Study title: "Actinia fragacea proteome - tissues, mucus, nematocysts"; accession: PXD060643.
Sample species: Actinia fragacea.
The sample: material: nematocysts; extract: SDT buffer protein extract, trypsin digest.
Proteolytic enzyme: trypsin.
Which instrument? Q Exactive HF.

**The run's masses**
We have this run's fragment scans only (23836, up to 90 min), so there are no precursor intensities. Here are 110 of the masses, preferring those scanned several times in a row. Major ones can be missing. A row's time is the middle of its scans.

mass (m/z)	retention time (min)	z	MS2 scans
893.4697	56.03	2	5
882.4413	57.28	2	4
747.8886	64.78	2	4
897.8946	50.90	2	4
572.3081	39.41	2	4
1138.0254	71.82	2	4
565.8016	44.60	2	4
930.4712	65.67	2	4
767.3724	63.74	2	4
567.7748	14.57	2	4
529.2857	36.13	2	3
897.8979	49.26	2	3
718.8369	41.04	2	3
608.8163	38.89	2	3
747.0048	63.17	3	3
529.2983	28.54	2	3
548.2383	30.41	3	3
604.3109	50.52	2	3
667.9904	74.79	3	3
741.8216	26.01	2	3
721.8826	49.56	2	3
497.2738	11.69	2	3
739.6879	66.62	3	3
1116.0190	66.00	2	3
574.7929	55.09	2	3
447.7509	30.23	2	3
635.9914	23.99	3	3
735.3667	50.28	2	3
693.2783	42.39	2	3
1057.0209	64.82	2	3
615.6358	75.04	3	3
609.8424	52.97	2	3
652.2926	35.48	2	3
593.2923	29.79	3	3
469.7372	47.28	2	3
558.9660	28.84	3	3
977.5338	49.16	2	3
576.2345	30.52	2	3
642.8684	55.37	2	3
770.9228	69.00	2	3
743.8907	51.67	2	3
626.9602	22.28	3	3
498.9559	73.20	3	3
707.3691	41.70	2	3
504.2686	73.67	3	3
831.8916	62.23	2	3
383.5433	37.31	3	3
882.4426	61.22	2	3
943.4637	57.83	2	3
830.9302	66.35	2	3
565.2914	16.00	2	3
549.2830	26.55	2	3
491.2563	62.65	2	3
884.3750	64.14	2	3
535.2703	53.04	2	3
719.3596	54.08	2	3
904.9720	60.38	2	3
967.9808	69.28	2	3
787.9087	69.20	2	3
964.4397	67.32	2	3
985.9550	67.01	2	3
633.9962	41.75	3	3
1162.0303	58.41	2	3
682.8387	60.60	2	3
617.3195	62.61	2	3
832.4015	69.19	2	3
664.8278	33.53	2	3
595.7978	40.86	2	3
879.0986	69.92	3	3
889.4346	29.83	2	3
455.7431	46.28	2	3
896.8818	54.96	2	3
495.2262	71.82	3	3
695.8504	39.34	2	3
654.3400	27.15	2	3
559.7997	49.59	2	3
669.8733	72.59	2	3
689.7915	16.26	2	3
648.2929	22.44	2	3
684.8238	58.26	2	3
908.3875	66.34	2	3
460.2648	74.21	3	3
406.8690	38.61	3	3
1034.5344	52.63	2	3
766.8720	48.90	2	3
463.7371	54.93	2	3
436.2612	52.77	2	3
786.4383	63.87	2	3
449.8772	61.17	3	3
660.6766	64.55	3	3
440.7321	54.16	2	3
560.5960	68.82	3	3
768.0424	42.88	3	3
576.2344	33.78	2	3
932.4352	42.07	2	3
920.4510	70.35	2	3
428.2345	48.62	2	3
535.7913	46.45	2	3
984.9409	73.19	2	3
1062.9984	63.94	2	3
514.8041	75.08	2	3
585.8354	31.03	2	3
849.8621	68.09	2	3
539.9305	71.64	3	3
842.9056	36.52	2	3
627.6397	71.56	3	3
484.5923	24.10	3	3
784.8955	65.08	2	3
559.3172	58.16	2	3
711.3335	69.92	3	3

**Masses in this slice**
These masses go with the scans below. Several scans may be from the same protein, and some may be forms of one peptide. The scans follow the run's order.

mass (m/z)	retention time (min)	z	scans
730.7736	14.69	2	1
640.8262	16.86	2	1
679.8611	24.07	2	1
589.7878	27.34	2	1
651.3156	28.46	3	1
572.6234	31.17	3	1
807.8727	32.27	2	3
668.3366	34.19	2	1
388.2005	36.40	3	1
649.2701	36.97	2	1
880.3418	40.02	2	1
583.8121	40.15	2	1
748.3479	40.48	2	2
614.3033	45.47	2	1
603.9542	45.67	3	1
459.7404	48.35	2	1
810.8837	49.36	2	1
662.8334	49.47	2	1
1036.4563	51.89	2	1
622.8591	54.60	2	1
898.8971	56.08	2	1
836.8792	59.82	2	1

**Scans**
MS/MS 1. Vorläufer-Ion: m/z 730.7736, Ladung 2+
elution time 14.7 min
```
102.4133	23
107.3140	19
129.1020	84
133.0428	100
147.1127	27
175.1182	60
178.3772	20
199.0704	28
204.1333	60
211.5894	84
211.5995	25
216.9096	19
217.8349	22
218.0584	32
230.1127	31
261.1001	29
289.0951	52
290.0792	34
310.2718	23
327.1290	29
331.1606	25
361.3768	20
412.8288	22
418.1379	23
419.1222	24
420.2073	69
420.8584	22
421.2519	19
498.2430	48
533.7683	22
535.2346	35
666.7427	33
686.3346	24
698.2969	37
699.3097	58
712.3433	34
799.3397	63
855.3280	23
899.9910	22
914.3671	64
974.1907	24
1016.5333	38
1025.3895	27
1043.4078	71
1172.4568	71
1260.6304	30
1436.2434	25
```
Peptide candidates:
1) AGC[+57.0215]EEDTYDSEGK (fairly high, 90%)
Assignments:
| m/z | ion |
|---|---|
| 133.04 | immonium C(cam) |
| 129.10 | y1-H2O |
| 1172.46 | y10 |
| 1043.41 | y9 |
| 420.21 | y4 |
| 914.37 | y8 |
| 799.34 | y7 |
| 204.13 | y2 |
| 289.10 | b3 |
| 698.30 | y6 |
| 535.23 | y5 |
| 666.74 | y11++ |
| 261.10 | a3 |
| 1025.39 | y9-H2O |
| 147.11 | y1 |
| 419.12 | internal-C[+57.0215]EE |
| 418.14 | b4 |

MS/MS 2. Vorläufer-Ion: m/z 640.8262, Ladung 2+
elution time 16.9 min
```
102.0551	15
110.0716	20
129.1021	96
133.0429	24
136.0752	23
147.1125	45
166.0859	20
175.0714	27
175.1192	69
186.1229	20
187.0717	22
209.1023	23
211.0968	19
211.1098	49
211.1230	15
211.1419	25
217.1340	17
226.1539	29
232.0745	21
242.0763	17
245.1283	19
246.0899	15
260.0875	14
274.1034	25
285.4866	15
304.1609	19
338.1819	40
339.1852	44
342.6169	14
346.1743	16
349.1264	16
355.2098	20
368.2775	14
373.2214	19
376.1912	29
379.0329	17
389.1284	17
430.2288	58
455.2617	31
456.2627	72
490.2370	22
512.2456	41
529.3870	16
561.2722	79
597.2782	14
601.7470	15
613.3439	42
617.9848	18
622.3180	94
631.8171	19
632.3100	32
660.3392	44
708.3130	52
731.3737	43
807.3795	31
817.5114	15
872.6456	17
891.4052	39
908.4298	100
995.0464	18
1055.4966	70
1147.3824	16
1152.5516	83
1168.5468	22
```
Peptide candidates:
1) KPFTVTSSEER (high, 99%)
Assignments:
| m/z | ion |
|---|---|
| 908.43 | y8 |
| 1152.55 | y10 |
| 456.26 | b4-H2O |
| 1055.50 | y9 |
| 175.12 | y1 |
| 708.31 | y6 |
| 891.41 | y8-NH3 |
| 632.31 | p-NH3++ |
| 807.38 | y7 |
| 226.15 | b2 |
| 355.21 | b3-H2O |
| 304.16 | y2 |
| 631.82 | p-H2O++ |
| 373.22 | b3 |
| 346.17 | internal-PFT |
| 102.06 | immonium E |

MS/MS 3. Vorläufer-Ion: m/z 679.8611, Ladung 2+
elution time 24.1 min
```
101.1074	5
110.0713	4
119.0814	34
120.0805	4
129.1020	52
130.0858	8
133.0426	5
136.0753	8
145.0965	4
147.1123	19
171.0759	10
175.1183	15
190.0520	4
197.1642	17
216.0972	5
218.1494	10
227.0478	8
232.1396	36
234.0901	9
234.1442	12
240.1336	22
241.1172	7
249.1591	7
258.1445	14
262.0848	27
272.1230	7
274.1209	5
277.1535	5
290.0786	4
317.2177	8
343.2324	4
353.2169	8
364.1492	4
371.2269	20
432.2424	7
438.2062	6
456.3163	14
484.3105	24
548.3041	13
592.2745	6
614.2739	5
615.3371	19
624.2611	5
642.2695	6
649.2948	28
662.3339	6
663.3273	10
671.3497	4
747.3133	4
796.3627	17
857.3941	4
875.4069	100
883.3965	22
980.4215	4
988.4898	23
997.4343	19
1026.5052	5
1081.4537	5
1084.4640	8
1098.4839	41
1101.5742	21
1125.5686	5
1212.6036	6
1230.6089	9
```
Peptide candidates:
1) KEILPDDGTGVSK (high, 99%)
Assignments:
| m/z | ion |
|---|---|
| 875.41 | y9 |
| 129.10 | y1-H2O |
| 484.31 | b4 |
| 988.49 | y10 |
| 240.13 | b2-H2O |
| 1101.57 | y11 |
| 371.23 | b3 |
| 147.11 | y1 |
| 456.32 | a4 |
| 258.14 | b2 |
| 548.30 | y6 |
| 234.14 | y2 |
| 663.33 | y7 |
| 1230.61 | y12 |
| 353.22 | b3-H2O |
| 130.09 | y1-NH3 |
| 241.12 | b2-NH3 |
| 1212.60 | b12 |
| 438.21 | y9++ |
| 1125.57 | b11 |
| 1026.51 | b10 |
| 101.11 | a1 |
| 216.10 | internal-GTG |
| 857.39 | y9-H2O |
| 671.35 | p-NH3++ |
| 343.23 | a3 |

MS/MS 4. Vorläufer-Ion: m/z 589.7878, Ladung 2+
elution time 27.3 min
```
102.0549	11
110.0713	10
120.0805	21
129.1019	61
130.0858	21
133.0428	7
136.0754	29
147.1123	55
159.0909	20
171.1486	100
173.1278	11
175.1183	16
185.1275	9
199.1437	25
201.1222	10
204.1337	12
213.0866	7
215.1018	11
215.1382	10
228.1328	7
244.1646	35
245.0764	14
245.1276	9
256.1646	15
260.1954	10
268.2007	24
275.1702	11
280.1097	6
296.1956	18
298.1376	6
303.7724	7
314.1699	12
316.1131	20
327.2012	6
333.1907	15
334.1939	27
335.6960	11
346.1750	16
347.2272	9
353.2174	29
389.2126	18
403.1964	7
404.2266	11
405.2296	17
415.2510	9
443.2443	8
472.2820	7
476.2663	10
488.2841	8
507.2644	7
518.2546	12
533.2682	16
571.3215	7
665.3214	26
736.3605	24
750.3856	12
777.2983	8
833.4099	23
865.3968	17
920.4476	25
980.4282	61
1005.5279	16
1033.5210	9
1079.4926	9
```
Peptide candidates:
1) VVDEAFENAGK (high, 99%)
Assignments:
| m/z | ion |
|---|---|
| 171.15 | a2 |
| 129.10 | y1-H2O |
| 980.43 | y9 |
| 147.11 | y1 |
| 665.32 | y6 |
| 199.14 | b2 |
| 736.36 | y7 |
| 130.09 | y1-NH3 |
| 120.08 | immonium F |
| 316.11 | internal-DEA |
| 389.21 | y4 |
| 865.40 | y8 |
| 204.13 | y2 |
| 314.17 | b3 |
| 518.25 | y5 |
| 275.17 | y3 |
| 102.05 | immonium E |
| 1079.49 | y10 |

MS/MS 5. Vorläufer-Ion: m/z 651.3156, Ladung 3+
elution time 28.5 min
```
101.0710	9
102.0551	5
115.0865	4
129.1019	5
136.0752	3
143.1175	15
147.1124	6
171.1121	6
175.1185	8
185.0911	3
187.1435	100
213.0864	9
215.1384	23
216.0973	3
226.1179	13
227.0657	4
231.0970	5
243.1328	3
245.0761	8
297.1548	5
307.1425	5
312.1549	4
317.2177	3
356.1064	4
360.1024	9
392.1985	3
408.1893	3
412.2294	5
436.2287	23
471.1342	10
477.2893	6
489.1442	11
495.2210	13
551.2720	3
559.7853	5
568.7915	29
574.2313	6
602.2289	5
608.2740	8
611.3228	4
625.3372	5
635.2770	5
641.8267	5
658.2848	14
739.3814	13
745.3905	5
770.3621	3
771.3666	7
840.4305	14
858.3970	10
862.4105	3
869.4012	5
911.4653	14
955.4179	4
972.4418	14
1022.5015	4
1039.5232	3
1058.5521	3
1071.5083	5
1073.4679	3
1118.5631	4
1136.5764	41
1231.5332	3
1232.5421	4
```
Peptide candidates:
1) TIEDEDLPQATGAAQHQK (high, 99%)
Assignments:
| m/z | ion |
|---|---|
| 187.14 | a2 |
| 1136.58 | y11 |
| 568.79 | y11++ |
| 215.14 | b2 |
| 911.47 | y9 |
| 840.43 | y8 |
| 739.38 | y7 |
| 226.12 | internal-PQ |
| 489.14 | internal-EDED |
| 101.07 | immonium Q |
| 360.10 | internal-DED |
| 245.08 | internal-ED |
| 147.11 | y1 |
| 412.23 | y3 |
| 297.15 | internal-PQA |
| 559.79 | y11-H2O++ |
| 129.10 | y1-H2O |
| 869.40 | y16++ |
| 625.34 | y12++ |
| 102.06 | immonium E |
| 227.07 | internal-ED-H2O |
| 1118.56 | y11-H2O |
| 1022.50 | y10-NH3 |
| 611.32 | y5 |
| 1039.52 | y10 |
| 243.13 | internal-IE |

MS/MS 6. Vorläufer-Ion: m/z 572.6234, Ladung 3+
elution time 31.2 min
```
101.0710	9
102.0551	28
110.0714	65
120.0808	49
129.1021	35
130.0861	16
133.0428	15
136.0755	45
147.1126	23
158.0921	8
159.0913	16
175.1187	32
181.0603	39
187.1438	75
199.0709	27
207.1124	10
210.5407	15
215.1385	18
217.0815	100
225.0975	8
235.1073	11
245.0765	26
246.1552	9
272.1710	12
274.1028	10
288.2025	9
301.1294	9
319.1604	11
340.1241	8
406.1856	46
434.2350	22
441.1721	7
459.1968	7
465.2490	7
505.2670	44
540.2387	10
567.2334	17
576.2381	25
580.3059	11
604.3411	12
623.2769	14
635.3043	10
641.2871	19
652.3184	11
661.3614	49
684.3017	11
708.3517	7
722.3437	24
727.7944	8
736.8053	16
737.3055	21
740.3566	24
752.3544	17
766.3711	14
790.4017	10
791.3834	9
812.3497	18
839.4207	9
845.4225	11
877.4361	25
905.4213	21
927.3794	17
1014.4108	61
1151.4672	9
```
Peptide candidates: unknown

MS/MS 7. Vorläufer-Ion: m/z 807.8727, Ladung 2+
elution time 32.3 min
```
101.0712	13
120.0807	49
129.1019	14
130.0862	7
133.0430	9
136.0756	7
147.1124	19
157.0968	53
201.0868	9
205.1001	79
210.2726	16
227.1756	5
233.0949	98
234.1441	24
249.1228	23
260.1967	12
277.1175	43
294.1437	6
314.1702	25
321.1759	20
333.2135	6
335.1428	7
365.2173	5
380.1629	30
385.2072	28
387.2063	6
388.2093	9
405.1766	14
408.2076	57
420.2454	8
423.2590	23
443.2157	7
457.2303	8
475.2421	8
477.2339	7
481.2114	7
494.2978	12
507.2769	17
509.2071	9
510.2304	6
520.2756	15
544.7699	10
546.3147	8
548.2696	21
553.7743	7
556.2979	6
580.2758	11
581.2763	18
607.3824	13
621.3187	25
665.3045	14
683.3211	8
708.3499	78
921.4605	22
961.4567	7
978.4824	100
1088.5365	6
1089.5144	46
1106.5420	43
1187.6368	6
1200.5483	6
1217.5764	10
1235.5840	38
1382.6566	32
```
Peptide candidates:
1) TMFEQGNVSNVSSSK (high, 99%)
Assignments:
| m/z | ion |
|---|---|
| 978.48 | y10 |
| 233.09 | b2 |
| 205.10 | a2 |
| 708.35 | y7 |
| 408.21 | y4 |
| 120.08 | immonium F |
| 1089.51 | y11-NH3 |
| 277.12 | internal-FE |
| 1106.54 | y11 |
| 1235.58 | y12 |
| 1382.66 | y13 |
| 380.16 | b3 |
| 621.32 | y6 |
| 234.14 | y2 |
| 249.12 | internal-FE-CO |
| 921.46 | y9 |
| 321.18 | y3 |
| 147.11 | y1 |
| 507.28 | y5 |
| 405.18 | internal-FEQ |
| 129.10 | y1-H2O |
| 101.07 | immonium Q |
| 544.77 | y11-H2O++ |
| 1217.58 | y12-H2O |
| 509.21 | b4 |
| 683.32 | y13-NH3++ |
| 481.21 | a4 |
| 130.09 | y1-NH3 |
| 961.46 | y10-NH3 |
| 553.77 | y11++ |
| 1088.54 | y11-H2O |

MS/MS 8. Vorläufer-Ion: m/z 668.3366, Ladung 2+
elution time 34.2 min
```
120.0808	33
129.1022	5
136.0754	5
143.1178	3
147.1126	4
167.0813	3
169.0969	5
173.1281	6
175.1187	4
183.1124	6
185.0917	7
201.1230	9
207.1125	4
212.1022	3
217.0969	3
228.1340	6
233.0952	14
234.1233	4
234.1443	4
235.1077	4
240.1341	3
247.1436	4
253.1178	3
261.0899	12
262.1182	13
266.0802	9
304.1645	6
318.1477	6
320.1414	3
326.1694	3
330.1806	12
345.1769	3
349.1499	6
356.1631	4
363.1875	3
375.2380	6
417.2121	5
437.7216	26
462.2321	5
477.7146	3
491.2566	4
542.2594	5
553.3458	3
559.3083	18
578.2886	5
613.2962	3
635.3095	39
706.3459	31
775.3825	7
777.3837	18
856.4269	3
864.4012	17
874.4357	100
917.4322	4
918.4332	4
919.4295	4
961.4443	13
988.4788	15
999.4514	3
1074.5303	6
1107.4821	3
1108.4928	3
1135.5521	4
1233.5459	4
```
Peptide candidates:
1) LSFNPAAGSSSAAR (high, 99%)
Assignments:
| m/z | ion |
|---|---|
| 874.44 | y10 |
| 635.31 | y7 |
| 120.08 | immonium F |
| 706.35 | y8 |
| 437.72 | y10++ |
| 777.38 | y9 |
| 988.48 | y11 |
| 262.12 | internal-FN |
| 330.18 | b3-H2O |
| 201.12 | b2 |
| 349.15 | internal-SFN |
| 173.13 | a2 |
| 183.11 | b2-H2O |
| 542.26 | b5-NH3 |
| 578.29 | y6 |
| 462.23 | b4 |
| 169.10 | internal-PA |
| 234.12 | internal-FN-CO |
| 491.26 | y5 |
| 175.12 | y1 |
| 207.11 | internal-SF-CO |
| 235.11 | internal-SF |
| 1135.55 | y12 |
| 613.30 | b6-NH3 |
| 212.10 | internal-NP |
| 856.43 | y10-H2O |
| 217.10 | internal-SF-H2O |
| 240.13 | internal-PAA |

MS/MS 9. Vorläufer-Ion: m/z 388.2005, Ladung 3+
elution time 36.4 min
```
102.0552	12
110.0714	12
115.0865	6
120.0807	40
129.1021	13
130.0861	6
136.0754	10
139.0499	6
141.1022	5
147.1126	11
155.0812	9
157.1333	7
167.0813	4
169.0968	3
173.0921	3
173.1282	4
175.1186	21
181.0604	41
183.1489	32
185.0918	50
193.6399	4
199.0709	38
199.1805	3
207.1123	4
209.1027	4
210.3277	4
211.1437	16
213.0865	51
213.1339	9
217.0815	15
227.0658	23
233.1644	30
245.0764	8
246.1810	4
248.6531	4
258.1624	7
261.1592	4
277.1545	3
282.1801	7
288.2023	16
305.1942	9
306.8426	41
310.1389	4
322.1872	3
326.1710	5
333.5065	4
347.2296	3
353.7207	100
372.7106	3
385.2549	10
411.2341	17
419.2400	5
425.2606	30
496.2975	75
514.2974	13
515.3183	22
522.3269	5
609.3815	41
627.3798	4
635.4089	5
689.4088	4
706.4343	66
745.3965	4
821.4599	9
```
Peptide candidates:
1) EDPDPLAHIR (high, 99%)
Assignments:
| m/z | ion |
|---|---|
| 353.72 | y6++ |
| 496.30 | y4 |
| 706.43 | y6 |
| 213.09 | internal-DP |
| 185.09 | internal-DP-CO |
| 306.84 | y8+++ |
| 609.38 | y5 |
| 183.15 | internal-PL-CO |
| 425.26 | y3 |
| 227.07 | b2-H2O |
| 175.12 | y1 |
| 411.23 | y7++ |
| 288.20 | y2 |
| 211.14 | internal-PL |
| 217.08 | a2 |
| 110.07 | immonium H |
| 102.06 | a1 |
| 821.46 | y7 |
| 213.13 | y3++ |
| 305.19 | y5++ |
| 245.08 | b2 |
| 282.18 | internal-PLA |
| 326.17 | internal-DPL |
| 419.24 | internal-PLAH |
| 209.10 | internal-AH |
| 689.41 | y6-NH3 |
| 248.65 | y4++ |
| 310.14 | internal-PDP |
| 322.19 | internal-LAH |

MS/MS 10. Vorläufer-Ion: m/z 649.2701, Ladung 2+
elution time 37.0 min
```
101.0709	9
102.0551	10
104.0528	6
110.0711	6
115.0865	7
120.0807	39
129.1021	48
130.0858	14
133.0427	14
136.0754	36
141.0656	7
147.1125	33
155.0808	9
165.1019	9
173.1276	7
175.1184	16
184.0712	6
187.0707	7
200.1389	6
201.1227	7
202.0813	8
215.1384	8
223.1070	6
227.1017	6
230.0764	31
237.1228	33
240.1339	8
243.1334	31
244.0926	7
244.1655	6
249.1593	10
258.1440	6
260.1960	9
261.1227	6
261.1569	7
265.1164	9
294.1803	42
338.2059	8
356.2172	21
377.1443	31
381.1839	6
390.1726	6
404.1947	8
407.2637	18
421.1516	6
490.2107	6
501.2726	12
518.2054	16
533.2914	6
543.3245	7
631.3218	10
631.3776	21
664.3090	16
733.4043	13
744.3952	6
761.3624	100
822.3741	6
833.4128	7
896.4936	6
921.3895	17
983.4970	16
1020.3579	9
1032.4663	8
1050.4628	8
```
Peptide candidates:
1) NDFC[+57.0215]PPYC[+57.0215]PK (high, 99%)
Assignments:
| m/z | ion |
|---|---|
| 761.36 | y6 |
| 129.10 | y1-H2O |
| 120.08 | immonium F |
| 136.08 | immonium Y |
| 147.11 | y1 |
| 377.14 | b3 |
| 230.08 | b2 |
| 921.39 | y7 |
| 518.21 | internal-C[+57.0215]PPY |
| 664.31 | y5 |
| 130.09 | y1-NH3 |
| 133.04 | immonium C(cam) |
| 404.19 | y3 |
| 202.08 | a2 |
| 421.15 | internal-PYC[+57.0215] |
| 381.18 | y6++ |
| 244.17 | y2 |

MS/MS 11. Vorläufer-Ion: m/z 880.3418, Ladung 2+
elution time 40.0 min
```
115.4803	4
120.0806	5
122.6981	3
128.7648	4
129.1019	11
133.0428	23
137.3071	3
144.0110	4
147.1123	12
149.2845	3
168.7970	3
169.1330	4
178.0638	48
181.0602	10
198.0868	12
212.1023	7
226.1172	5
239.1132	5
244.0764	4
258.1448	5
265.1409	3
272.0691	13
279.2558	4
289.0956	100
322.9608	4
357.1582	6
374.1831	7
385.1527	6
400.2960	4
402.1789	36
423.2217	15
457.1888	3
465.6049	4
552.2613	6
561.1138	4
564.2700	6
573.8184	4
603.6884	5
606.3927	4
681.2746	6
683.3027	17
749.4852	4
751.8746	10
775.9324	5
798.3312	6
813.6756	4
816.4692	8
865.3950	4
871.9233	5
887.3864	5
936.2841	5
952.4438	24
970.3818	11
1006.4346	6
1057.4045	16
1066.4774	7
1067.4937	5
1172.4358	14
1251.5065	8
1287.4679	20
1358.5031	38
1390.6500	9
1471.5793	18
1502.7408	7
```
Peptide candidates:
1) C[+57.0215]QIADDSGDDMEFEK (high, 99%)
Assignments:
| m/z | ion |
|---|---|
| 289.10 | b2 |
| 1358.50 | y12 |
| 402.18 | b3 |
| 133.04 | a1 |
| 1287.47 | y11 |
| 1471.58 | y13 |
| 683.30 | y5 |
| 1057.40 | y9 |
| 423.22 | y3 |
| 1172.44 | y10 |
| 272.07 | b2-NH3 |
| 147.11 | y1 |
| 129.10 | y1-H2O |
| 970.38 | y8 |
| 374.18 | a3 |
| 798.33 | y6 |
| 552.26 | y4 |
| 385.15 | b3-NH3 |
| 120.08 | immonium F |
| 258.14 | y2-H2O |
| 457.19 | y7++ |

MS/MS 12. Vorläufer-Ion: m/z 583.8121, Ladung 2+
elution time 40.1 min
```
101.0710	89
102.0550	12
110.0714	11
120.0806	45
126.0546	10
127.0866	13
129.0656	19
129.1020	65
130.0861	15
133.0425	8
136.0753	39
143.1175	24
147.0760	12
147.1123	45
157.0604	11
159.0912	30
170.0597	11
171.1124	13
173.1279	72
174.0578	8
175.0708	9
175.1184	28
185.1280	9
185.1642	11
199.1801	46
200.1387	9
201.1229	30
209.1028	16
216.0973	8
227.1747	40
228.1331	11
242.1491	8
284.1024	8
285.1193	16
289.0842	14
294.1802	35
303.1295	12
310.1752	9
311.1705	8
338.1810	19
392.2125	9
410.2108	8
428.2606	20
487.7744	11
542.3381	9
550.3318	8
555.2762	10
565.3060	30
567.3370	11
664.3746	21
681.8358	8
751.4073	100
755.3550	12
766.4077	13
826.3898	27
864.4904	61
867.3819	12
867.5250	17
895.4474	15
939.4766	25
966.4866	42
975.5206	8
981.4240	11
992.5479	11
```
Peptide candidates:
1) SSQLSVNLYR (high, 99%)
Assignments:
| m/z | ion |
|---|---|
| 751.41 | y6 |
| 101.07 | immonium Q |
| 864.49 | y7 |
| 136.08 | immonium Y |
| 565.31 | y4 |
| 175.12 | y1 |
| 664.37 | y5 |
| 338.18 | y2 |
| 285.12 | b3-H2O |
| 303.13 | b3 |
| 147.08 | a2 |
| 487.77 | y8-H2O++ |
| 992.55 | y8 |
| 157.06 | b2-H2O |
| 175.07 | b2 |
| 975.52 | y8-NH3 |

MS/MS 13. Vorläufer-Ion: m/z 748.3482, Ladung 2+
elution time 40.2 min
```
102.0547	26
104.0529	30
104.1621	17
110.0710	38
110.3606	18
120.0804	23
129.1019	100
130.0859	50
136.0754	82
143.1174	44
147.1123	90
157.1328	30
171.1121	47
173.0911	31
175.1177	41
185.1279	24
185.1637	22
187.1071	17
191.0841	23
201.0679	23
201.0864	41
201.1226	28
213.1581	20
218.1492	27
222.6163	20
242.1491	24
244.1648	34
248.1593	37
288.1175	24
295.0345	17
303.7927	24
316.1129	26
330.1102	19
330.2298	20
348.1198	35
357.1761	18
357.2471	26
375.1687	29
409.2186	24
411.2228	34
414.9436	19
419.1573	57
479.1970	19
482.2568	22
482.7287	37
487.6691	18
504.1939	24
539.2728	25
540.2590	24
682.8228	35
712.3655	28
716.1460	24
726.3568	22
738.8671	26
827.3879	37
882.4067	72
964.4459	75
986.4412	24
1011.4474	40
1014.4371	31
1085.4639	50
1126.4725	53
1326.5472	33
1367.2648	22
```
Peptide candidates:
1) MSEAIHDMVAYTK (high, 99%)
Assignments:
| m/z | ion |
|---|---|
| 129.10 | y1-H2O |
| 147.11 | y1 |
| 136.08 | immonium Y |
| 964.45 | y8 |
| 419.16 | b4 |
| 130.09 | y1-NH3 |
| 1085.46 | b10 |
| 171.11 | internal-VA |
| 143.12 | internal-VA-CO |
| 201.09 | internal-EA |
| 110.07 | immonium H |
| 827.39 | y7 |
| 482.73 | y8++ |
| 248.16 | y2 |
| 682.82 | y12++ |
| 348.12 | b3 |
| 411.22 | y3 |
| 173.09 | internal-EA-CO |
| 1014.44 | b9 |
| 157.13 | internal-AI-CO |
| 104.05 | immonium M |
| 712.37 | y6 |
| 102.05 | immonium E |
| 539.27 | y9++ |
| 185.13 | internal-AI |
| 288.12 | internal-SEA |
| 986.44 | a9 |
| 191.08 | a2 |
| 201.07 | b2-H2O |
| 482.26 | y4 |
| 330.11 | b3-H2O |

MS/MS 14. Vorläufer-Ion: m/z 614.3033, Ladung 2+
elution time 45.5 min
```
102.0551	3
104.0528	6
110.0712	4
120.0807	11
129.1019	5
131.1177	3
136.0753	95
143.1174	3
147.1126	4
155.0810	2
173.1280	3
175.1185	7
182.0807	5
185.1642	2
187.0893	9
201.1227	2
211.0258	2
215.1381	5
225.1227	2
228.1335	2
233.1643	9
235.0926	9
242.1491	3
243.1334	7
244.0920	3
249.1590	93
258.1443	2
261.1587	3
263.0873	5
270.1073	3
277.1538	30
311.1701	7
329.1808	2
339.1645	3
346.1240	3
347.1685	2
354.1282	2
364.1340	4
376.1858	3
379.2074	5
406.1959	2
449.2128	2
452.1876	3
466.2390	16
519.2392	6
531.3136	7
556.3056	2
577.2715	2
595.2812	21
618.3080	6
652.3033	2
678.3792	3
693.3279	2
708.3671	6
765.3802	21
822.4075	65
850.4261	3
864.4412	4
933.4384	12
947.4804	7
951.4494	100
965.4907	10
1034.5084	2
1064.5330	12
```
Peptide candidates:
1) YLEGGIESGFR (high, 99%)
Assignments:
| m/z | ion |
|---|---|
| 951.45 | y9 |
| 136.08 | immonium Y |
| 249.16 | a2 |
| 822.41 | y8 |
| 277.15 | b2 |
| 765.38 | y7 |
| 595.28 | y5 |
| 466.24 | y4 |
| 933.44 | y9-H2O |
| 1064.53 | y10 |
| 120.08 | immonium F |
| 175.12 | y1 |
| 243.13 | internal-LE |
| 708.37 | y6 |
| 215.14 | internal-LE-CO |
| 379.21 | y3 |
| 102.06 | immonium E |
| 244.09 | internal-EGG |
| 406.20 | b3 |
| 449.21 | y4-NH3 |
| 228.13 | internal-GGI |
| 225.12 | internal-LE-H2O |
| 577.27 | y5-H2O |
Likely interfering peptide: IQAEHNISPGDFPSLSK, 3+, precursor 613.98. Ions: y1 147.11, b2 242.15, y5 531.31, y6 678.38, b6 693.33, y8 850.43, y9 947.48, y10 1034.51

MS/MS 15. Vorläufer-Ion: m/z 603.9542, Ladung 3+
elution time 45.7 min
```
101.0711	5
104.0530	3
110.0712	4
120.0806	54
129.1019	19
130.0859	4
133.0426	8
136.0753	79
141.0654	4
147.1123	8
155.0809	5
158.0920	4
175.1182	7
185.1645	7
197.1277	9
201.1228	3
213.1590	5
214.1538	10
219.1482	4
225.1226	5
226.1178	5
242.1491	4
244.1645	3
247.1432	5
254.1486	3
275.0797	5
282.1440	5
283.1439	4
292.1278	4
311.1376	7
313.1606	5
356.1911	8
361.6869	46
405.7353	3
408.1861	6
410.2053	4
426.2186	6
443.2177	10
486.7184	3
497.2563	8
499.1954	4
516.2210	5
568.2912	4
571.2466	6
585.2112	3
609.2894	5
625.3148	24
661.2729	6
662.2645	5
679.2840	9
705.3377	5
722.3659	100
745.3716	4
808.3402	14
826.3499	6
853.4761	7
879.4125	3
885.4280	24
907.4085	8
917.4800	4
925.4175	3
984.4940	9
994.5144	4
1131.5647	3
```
Peptide candidates:
1) QLGGC[+57.0215]YFVYPGAAHNR (high, 99%)
Assignments:
| m/z | ion |
|---|---|
| 722.37 | y7 |
| 136.08 | immonium Y |
| 120.08 | immonium F |
| 361.69 | y7++ |
| 885.43 | y8 |
| 625.31 | y6 |
| 808.34 | b7-H2O |
| 214.15 | a2 |
| 443.22 | y8++ |
| 679.28 | b6 |
| 984.49 | y9 |
| 133.04 | immonium C(cam) |
| 497.26 | y4 |
| 356.19 | b4 |
| 907.41 | b8-H2O |
| 311.14 | internal-YF |
| 175.12 | y1 |
| 661.27 | b6-H2O |
| 426.22 | y3 |
| 826.35 | b7 |
| 101.07 | a1 |
| 226.12 | internal-PGA |
| 705.34 | y7-NH3 |
| 225.12 | b2-NH3 |
| 313.16 | y6++ |
| 155.08 | internal-PG |
| 516.22 | b5 |
| 282.14 | b3-NH3 |
| 275.08 | internal-GGC[+57.0215] |
| 247.14 | internal-FV |
| 219.15 | internal-FV-CO |
| 568.29 | y5 |
| 410.21 | internal-YFV |
| 242.15 | b2 |
| 110.07 | immonium H |
| 499.20 | b5-NH3 |
| 283.14 | internal-YF-CO |
| 158.09 | y1-NH3 |
| 1131.56 | y10 |
| 925.42 | b8 |

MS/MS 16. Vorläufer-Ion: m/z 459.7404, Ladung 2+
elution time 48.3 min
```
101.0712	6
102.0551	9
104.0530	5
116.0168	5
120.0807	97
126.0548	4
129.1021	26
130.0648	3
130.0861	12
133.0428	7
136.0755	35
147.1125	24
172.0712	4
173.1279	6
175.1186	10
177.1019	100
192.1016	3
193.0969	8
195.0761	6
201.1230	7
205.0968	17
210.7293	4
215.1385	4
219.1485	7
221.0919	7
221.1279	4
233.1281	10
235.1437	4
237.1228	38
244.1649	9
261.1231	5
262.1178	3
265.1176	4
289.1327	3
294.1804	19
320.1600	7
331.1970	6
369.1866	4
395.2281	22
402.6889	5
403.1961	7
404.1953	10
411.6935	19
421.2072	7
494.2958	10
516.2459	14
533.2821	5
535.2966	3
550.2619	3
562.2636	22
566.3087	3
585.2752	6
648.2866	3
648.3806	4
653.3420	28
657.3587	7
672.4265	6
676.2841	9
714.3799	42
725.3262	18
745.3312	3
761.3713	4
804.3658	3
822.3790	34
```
Peptide candidates:
1) GFGYVTFK (high, 99%)
Assignments:
| m/z | ion |
|---|---|
| 177.10 | a2 |
| 120.08 | immonium F |
| 714.38 | y6 |
| 136.08 | immonium Y |
| 129.10 | y1-H2O |
| 147.11 | y1 |
| 395.23 | y3 |
| 294.18 | y2 |
| 205.10 | b2 |
| 130.09 | y1-NH3 |
| 494.30 | y4 |
| 193.10 | internal-GY-CO |
| 320.16 | internal-GYV |
| 421.21 | internal-GYVT |
| 221.09 | internal-GY |
| 657.36 | y5 |
| 201.12 | internal-VT |
| 173.13 | internal-VT-CO |
| 262.12 | b3 |

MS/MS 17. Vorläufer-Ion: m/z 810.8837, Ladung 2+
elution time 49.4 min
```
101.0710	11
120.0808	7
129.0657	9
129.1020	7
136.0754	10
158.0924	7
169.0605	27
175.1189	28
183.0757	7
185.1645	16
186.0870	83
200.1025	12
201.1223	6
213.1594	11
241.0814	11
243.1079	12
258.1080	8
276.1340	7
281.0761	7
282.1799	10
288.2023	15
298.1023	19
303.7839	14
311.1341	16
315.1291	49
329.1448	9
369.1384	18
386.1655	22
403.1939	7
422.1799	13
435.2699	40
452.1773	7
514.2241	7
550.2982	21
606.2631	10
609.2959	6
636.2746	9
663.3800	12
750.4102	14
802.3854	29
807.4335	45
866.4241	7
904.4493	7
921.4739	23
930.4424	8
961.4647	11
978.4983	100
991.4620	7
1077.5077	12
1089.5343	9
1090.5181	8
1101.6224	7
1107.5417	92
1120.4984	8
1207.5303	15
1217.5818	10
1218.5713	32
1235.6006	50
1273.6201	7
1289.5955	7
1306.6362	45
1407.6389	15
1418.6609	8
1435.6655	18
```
Peptide candidates:
1) GQEAQEGNGSLDFLR (high, 99%)
Assignments:
| m/z | ion |
|---|---|
| 978.50 | y9 |
| 1107.54 | y10 |
| 186.09 | b2 |
| 1235.60 | y11 |
| 315.13 | b3 |
| 1306.64 | y12 |
| 807.43 | y7 |
| 435.27 | y3 |
| 1218.57 | y11-NH3 |
| 175.12 | y1 |
| 169.06 | b2-NH3 |
| 921.47 | y8 |
| 386.17 | b4 |
| 550.30 | y4 |
| 298.10 | b3-NH3 |
| 369.14 | b4-NH3 |
| 1435.67 | y13 |
| 311.13 | internal-QEA-H2O |
| 288.20 | y2 |
| 750.41 | y6 |
| 200.10 | internal-AQ |
| 663.38 | y5 |
| 101.07 | immonium Q |
| 961.46 | y9-NH3 |
| 1217.58 | y11-H2O |
| 329.14 | internal-QEA |
| 1089.53 | y10-H2O |
| 1090.52 | y10-NH3 |
| 1418.66 | y13-NH3 |
| 258.11 | internal-QE |
| 120.08 | immonium F |
| 514.22 | b5 |
| 904.45 | y8-NH3 |
| 158.09 | a2 |
| 201.12 | internal-SL |
| 609.30 | y11-H2O++ |
Likely interfering peptide: LVSLSEQNLVDC[+57.0215]SR, 2+, precursor 810.41. Ions: b2 213.16, y3 422.18, y5 636.27, y8 991.46, y9 1120.50, y10 1207.53

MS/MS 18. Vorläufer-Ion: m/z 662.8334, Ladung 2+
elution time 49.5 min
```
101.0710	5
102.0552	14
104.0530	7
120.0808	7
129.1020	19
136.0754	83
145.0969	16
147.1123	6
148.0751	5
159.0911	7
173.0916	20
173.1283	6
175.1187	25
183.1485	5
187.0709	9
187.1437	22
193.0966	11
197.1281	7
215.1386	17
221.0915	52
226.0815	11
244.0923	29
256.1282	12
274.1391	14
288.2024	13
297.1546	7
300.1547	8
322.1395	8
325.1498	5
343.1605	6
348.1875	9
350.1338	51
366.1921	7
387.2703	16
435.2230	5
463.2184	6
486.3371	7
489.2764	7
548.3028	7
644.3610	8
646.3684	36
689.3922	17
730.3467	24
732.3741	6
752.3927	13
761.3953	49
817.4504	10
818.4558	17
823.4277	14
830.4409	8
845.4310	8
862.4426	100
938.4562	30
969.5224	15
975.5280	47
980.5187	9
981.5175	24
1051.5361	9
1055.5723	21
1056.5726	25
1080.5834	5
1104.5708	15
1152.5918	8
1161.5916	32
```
Peptide candidates:
1) YGELTDC[+57.0215]VVIR (high, 99%)
Assignments:
| m/z | ion |
|---|---|
| 862.44 | y7 |
| 136.08 | immonium Y |
| 221.09 | b2 |
| 350.13 | b3 |
| 761.40 | y6 |
| 975.53 | y8 |
| 646.37 | y5 |
| 1161.59 | y10 |
| 175.12 | y1 |
| 187.14 | internal-LT-CO |
| 215.14 | internal-LT |
| 387.27 | y3 |
| 1104.57 | y9 |
| 102.06 | immonium E |
| 288.20 | y2 |
| 193.10 | a2 |
| 187.07 | internal-GE |
| 322.14 | a3 |
| 300.15 | internal-GEL |
| 197.13 | internal-LT-H2O |
| 486.34 | y4 |
| 463.22 | b4 |
| 435.22 | a4 |
Likely interfering peptide: TATIDAGFSLSNK, 2+, precursor 662.84. Ions: y1 147.11, b2 173.09, b3 274.14, y3 348.19, y5 548.30, y7 752.39, y8 823.43, y9 938.46, y10 1051.54, y11 1152.59

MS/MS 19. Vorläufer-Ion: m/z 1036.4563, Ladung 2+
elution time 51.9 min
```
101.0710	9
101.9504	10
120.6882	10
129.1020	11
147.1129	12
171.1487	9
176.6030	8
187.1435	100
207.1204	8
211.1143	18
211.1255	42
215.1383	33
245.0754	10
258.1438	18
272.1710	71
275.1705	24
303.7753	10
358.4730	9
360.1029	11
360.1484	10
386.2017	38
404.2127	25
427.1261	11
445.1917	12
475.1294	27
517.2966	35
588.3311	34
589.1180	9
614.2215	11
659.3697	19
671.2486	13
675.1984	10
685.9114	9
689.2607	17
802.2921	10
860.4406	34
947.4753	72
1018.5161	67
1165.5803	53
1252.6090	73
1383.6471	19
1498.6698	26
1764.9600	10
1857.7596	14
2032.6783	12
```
Peptide candidates:
1) TIDDEDMSFASSNAALEQK (high, 99%)
Assignments:
| m/z | ion |
|---|---|
| 187.14 | a2 |
| 1252.61 | y12 |
| 947.48 | y9 |
| 1018.52 | y10 |
| 1165.58 | y11 |
| 386.20 | y3-H2O |
| 517.30 | y4 |
| 860.44 | y8 |
| 588.33 | y5 |
| 215.14 | b2 |
| 475.13 | internal-DDED |
| 1498.67 | y14 |
| 404.21 | y3 |
| 275.17 | y2 |
| 1383.65 | y13 |
| 659.37 | y6 |
| 258.14 | y2-NH3 |
| 689.26 | b6 |
| 1857.76 | y17 |
| 671.25 | b6-H2O |
| 445.19 | b4 |
| 147.11 | y1 |
| 360.10 | internal-DDE |
| 129.10 | y1-H2O |
| 802.29 | b7-H2O |
| 245.08 | internal-DE |
| 360.15 | internal-ASSN |
| 101.07 | immonium Q |

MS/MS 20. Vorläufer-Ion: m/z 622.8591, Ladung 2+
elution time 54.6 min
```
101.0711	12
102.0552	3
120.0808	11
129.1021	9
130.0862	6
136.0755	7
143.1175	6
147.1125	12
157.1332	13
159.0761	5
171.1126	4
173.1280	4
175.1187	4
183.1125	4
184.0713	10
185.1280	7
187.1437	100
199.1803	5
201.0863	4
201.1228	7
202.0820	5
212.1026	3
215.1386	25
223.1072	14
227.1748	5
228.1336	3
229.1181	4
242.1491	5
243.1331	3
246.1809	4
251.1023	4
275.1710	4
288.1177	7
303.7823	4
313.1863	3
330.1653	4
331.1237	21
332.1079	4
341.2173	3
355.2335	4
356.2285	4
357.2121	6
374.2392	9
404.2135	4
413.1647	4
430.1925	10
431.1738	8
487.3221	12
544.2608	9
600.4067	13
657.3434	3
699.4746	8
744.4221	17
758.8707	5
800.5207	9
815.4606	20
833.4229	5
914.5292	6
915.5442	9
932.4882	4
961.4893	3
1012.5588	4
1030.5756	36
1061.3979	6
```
Peptide candidates:
1) TLDDTVILQVK (high, 99%)
Assignments:
| m/z | ion |
|---|---|
| 187.14 | a2 |
| 1030.58 | y9 |
| 215.14 | b2 |
| 600.41 | y5 |
| 101.07 | immonium Q |
| 487.32 | y4 |
| 147.11 | y1 |
| 374.24 | y3 |
| 129.10 | y1-H2O |
| 800.52 | y7 |
| 915.54 | y8 |
| 699.47 | y6 |
| 431.17 | internal-DDTV |
| 201.12 | internal-TV |
| 130.09 | y1-NH3 |
| 357.21 | y3-NH3 |
| 227.17 | internal-IL |
| 242.15 | internal-LQ |
| 199.18 | internal-IL-CO |
| 183.11 | internal-TV-H2O |
| 173.13 | internal-TV-CO |
| 330.17 | b3 |
| 246.18 | y2 |
| 355.23 | internal-ILQ |
| 1012.56 | y9-H2O |
| 332.11 | internal-DDT |
| 229.12 | internal-LD |
| 356.23 | y3-H2O |
| 341.22 | internal-LQV |
| 228.13 | internal-QV |

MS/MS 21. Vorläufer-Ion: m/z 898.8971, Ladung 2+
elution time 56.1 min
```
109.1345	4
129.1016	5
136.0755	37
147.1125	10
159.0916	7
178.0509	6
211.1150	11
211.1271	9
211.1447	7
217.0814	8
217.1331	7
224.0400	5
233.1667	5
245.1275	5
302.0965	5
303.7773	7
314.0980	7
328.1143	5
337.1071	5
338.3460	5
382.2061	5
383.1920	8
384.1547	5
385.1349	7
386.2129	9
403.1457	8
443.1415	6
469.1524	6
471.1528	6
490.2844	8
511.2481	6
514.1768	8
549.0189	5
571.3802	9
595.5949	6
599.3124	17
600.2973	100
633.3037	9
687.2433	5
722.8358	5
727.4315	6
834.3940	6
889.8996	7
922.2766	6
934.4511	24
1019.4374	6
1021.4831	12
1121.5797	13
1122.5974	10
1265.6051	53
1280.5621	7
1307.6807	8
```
Peptide candidates:
1) ADDTEPFSPELTESMK (fairly high, 90%)
Assignments:
| m/z | ion |
|---|---|
| 1265.61 | y11 |
| 934.45 | y8 |
| 1021.48 | y9 |
| 147.11 | y1 |
| 633.30 | y11++ |
| 403.15 | b4 |
| 514.18 | b5-H2O |
| 385.13 | b4-H2O |
| 889.90 | p-H2O++ |
| 511.25 | y9++ |
| 302.10 | b3 |
| 129.10 | y1-H2O |

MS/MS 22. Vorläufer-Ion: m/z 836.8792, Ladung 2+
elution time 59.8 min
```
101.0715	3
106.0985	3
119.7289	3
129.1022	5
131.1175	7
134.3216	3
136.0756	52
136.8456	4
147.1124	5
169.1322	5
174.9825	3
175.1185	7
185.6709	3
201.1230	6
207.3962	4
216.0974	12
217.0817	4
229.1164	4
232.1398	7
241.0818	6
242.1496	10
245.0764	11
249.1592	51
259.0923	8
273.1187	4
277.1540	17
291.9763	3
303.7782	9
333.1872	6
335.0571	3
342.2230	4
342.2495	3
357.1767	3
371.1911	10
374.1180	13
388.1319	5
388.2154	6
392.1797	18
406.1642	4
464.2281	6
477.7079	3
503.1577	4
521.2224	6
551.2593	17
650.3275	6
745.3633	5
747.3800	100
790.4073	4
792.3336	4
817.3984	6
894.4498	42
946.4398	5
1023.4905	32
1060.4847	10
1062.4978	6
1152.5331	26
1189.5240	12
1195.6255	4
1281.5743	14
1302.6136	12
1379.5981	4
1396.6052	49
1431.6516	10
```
Peptide candidates:
1) YLDEEEFPVSMTGR (high, 99%)
Assignments:
| m/z | ion |
|---|---|
| 747.38 | y7 |
| 136.08 | immonium Y |
| 249.16 | a2 |
| 1396.61 | y12 |
| 894.45 | y8 |
| 1023.49 | y9 |
| 1152.53 | y10 |
| 392.18 | b3 |
| 551.26 | y5 |
| 277.15 | b2 |
| 1281.57 | y11 |
| 374.12 | internal-DEE |
| 245.08 | internal-DE |
| 259.09 | internal-EE |
| 232.14 | y2 |
| 175.12 | y1 |
| 521.22 | b4 |
| 650.33 | y6 |
| 333.19 | y3 |
| 464.23 | y4 |
| 241.08 | internal-EE-H2O |
| 201.12 | internal-LD-CO |
| 388.13 | internal-EEE |
| 229.12 | internal-LD |
| 217.08 | internal-DE-CO |
| 503.16 | internal-DEEE |

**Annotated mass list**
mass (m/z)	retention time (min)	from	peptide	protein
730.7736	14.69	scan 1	AGC[+57.0215]EEDTYDSEGK	Gelsolin, cytoplasmic-like (A0A6P8HEW3)
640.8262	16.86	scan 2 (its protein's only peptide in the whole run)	KPFTVTSSEER	Uncharacterized protein LOC116295581 (A0A6P8I320) (rests on one peptide)
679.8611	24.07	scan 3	KEILPDDGTGVSK	Gelsolin, cytoplasmic-like (A0A6P8HEW3)
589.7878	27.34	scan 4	VVDEAFENAGK	Gelsolin, cytoplasmic-like (A0A6P8HEW3)
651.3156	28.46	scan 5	TIEDEDLPQATGAAQHQK	Uncharacterized protein LOC116287130 isoform X1 (A0A6P8HAV6)
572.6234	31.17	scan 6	unlabelled	-
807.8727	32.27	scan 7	TMFEQGNVSNVSSSK	Uncharacterized protein LOC116287130 isoform X1 (A0A6P8HAV6)
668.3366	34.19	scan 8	LSFNPAAGSSSAAR	Uncharacterized protein LOC116287130 isoform X1 (A0A6P8HAV6)
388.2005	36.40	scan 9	EDPDPLAHIR	Heterogeneous nuclear ribonucleoprotein A1-like (A0A6P8HM69)
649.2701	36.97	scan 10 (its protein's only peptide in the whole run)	NDFC[+57.0215]PPYC[+57.0215]PK	Mucin-5AC-like (A0A6P8H780) (rests on one peptide)
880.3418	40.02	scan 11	C[+57.0215]QIADDSGDDMEFEK	Gelsolin, cytoplasmic-like (A0A6P8HEW3)
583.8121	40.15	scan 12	SSQLSVNLYR	Gelsolin, cytoplasmic-like (A0A6P8HEW3)
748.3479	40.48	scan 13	MSEAIHDMVAYTK	a variant or close relative of Deoxynucleoside triphosphate triphosphohydrolase SAMHD1-like (A0A6P8IA25)
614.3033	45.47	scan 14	YLEGGIESGFR	Gelsolin, cytoplasmic-like (A0A6P8HEW3)
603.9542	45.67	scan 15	QLGGC[+57.0215]YFVYPGAAHNR	Deoxynucleoside triphosphate triphosphohydrolase SAMHD1-like (A0A6P8IA25)
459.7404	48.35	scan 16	GFGYVTFK	Heterogeneous nuclear ribonucleoprotein A1-like (A0A6P8HM69)
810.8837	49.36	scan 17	GQEAQEGNGSLDFLR	UV excision repair protein RAD23 (A0A6P8I2V1)
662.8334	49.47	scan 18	YGELTDC[+57.0215]VVIR	a variant or close relative of Heterogeneous nuclear ribonucleoprotein A1-like (A0A6P8HM69)
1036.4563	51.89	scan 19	TIDDEDMSFASSNAALEQK	Uncharacterized protein LOC116287130 isoform X1 (A0A6P8HAV6)
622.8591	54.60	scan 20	TLDDTVILQVK	Gelsolin, cytoplasmic-like (A0A6P8HEW3)
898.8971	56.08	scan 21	ADDTEPFSPELTESMK	Guanine nucleotide-binding protein G(O) subunit alpha-like (A0A6P8IBV3)
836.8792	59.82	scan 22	YLDEEEFPVSMTGR	Uncharacterized protein LOC116287130 isoform X1 (A0A6P8HAV6)

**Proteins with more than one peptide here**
- Scans 1, 3, 4, 11, 12, 14 and 20: 7 peptides of Gelsolin, cytoplasmic-like (LOC116290617, A0A6P8HEW3, Actinia tenebrosa). These scans cover residues 2-12, 114-124, 227-251, 383-395, 503-515 and 691-701 of its 828 residues.
- Scans 5, 7, 8, 19 and 22: 5 peptides of Uncharacterized protein LOC116287130 isoform X1 (LOC116287130, A0A6P8HAV6, Actinia tenebrosa). These scans cover residues 190-204, 307-320, 559-576, 789-807 and 822-835 of its 892 residues.
- Scans 9, 16 and 18: 3 peptides of Heterogeneous nuclear ribonucleoprotein A1-like (LOC116292888, A0A6P8HM69, Actinia tenebrosa) or of its close relatives.
- Scans 13 and 15: 2 peptides of Deoxynucleoside triphosphate triphosphohydrolase SAMHD1-like (LOC116299490, A0A6P8IA25, Actinia tenebrosa) or of its close relatives.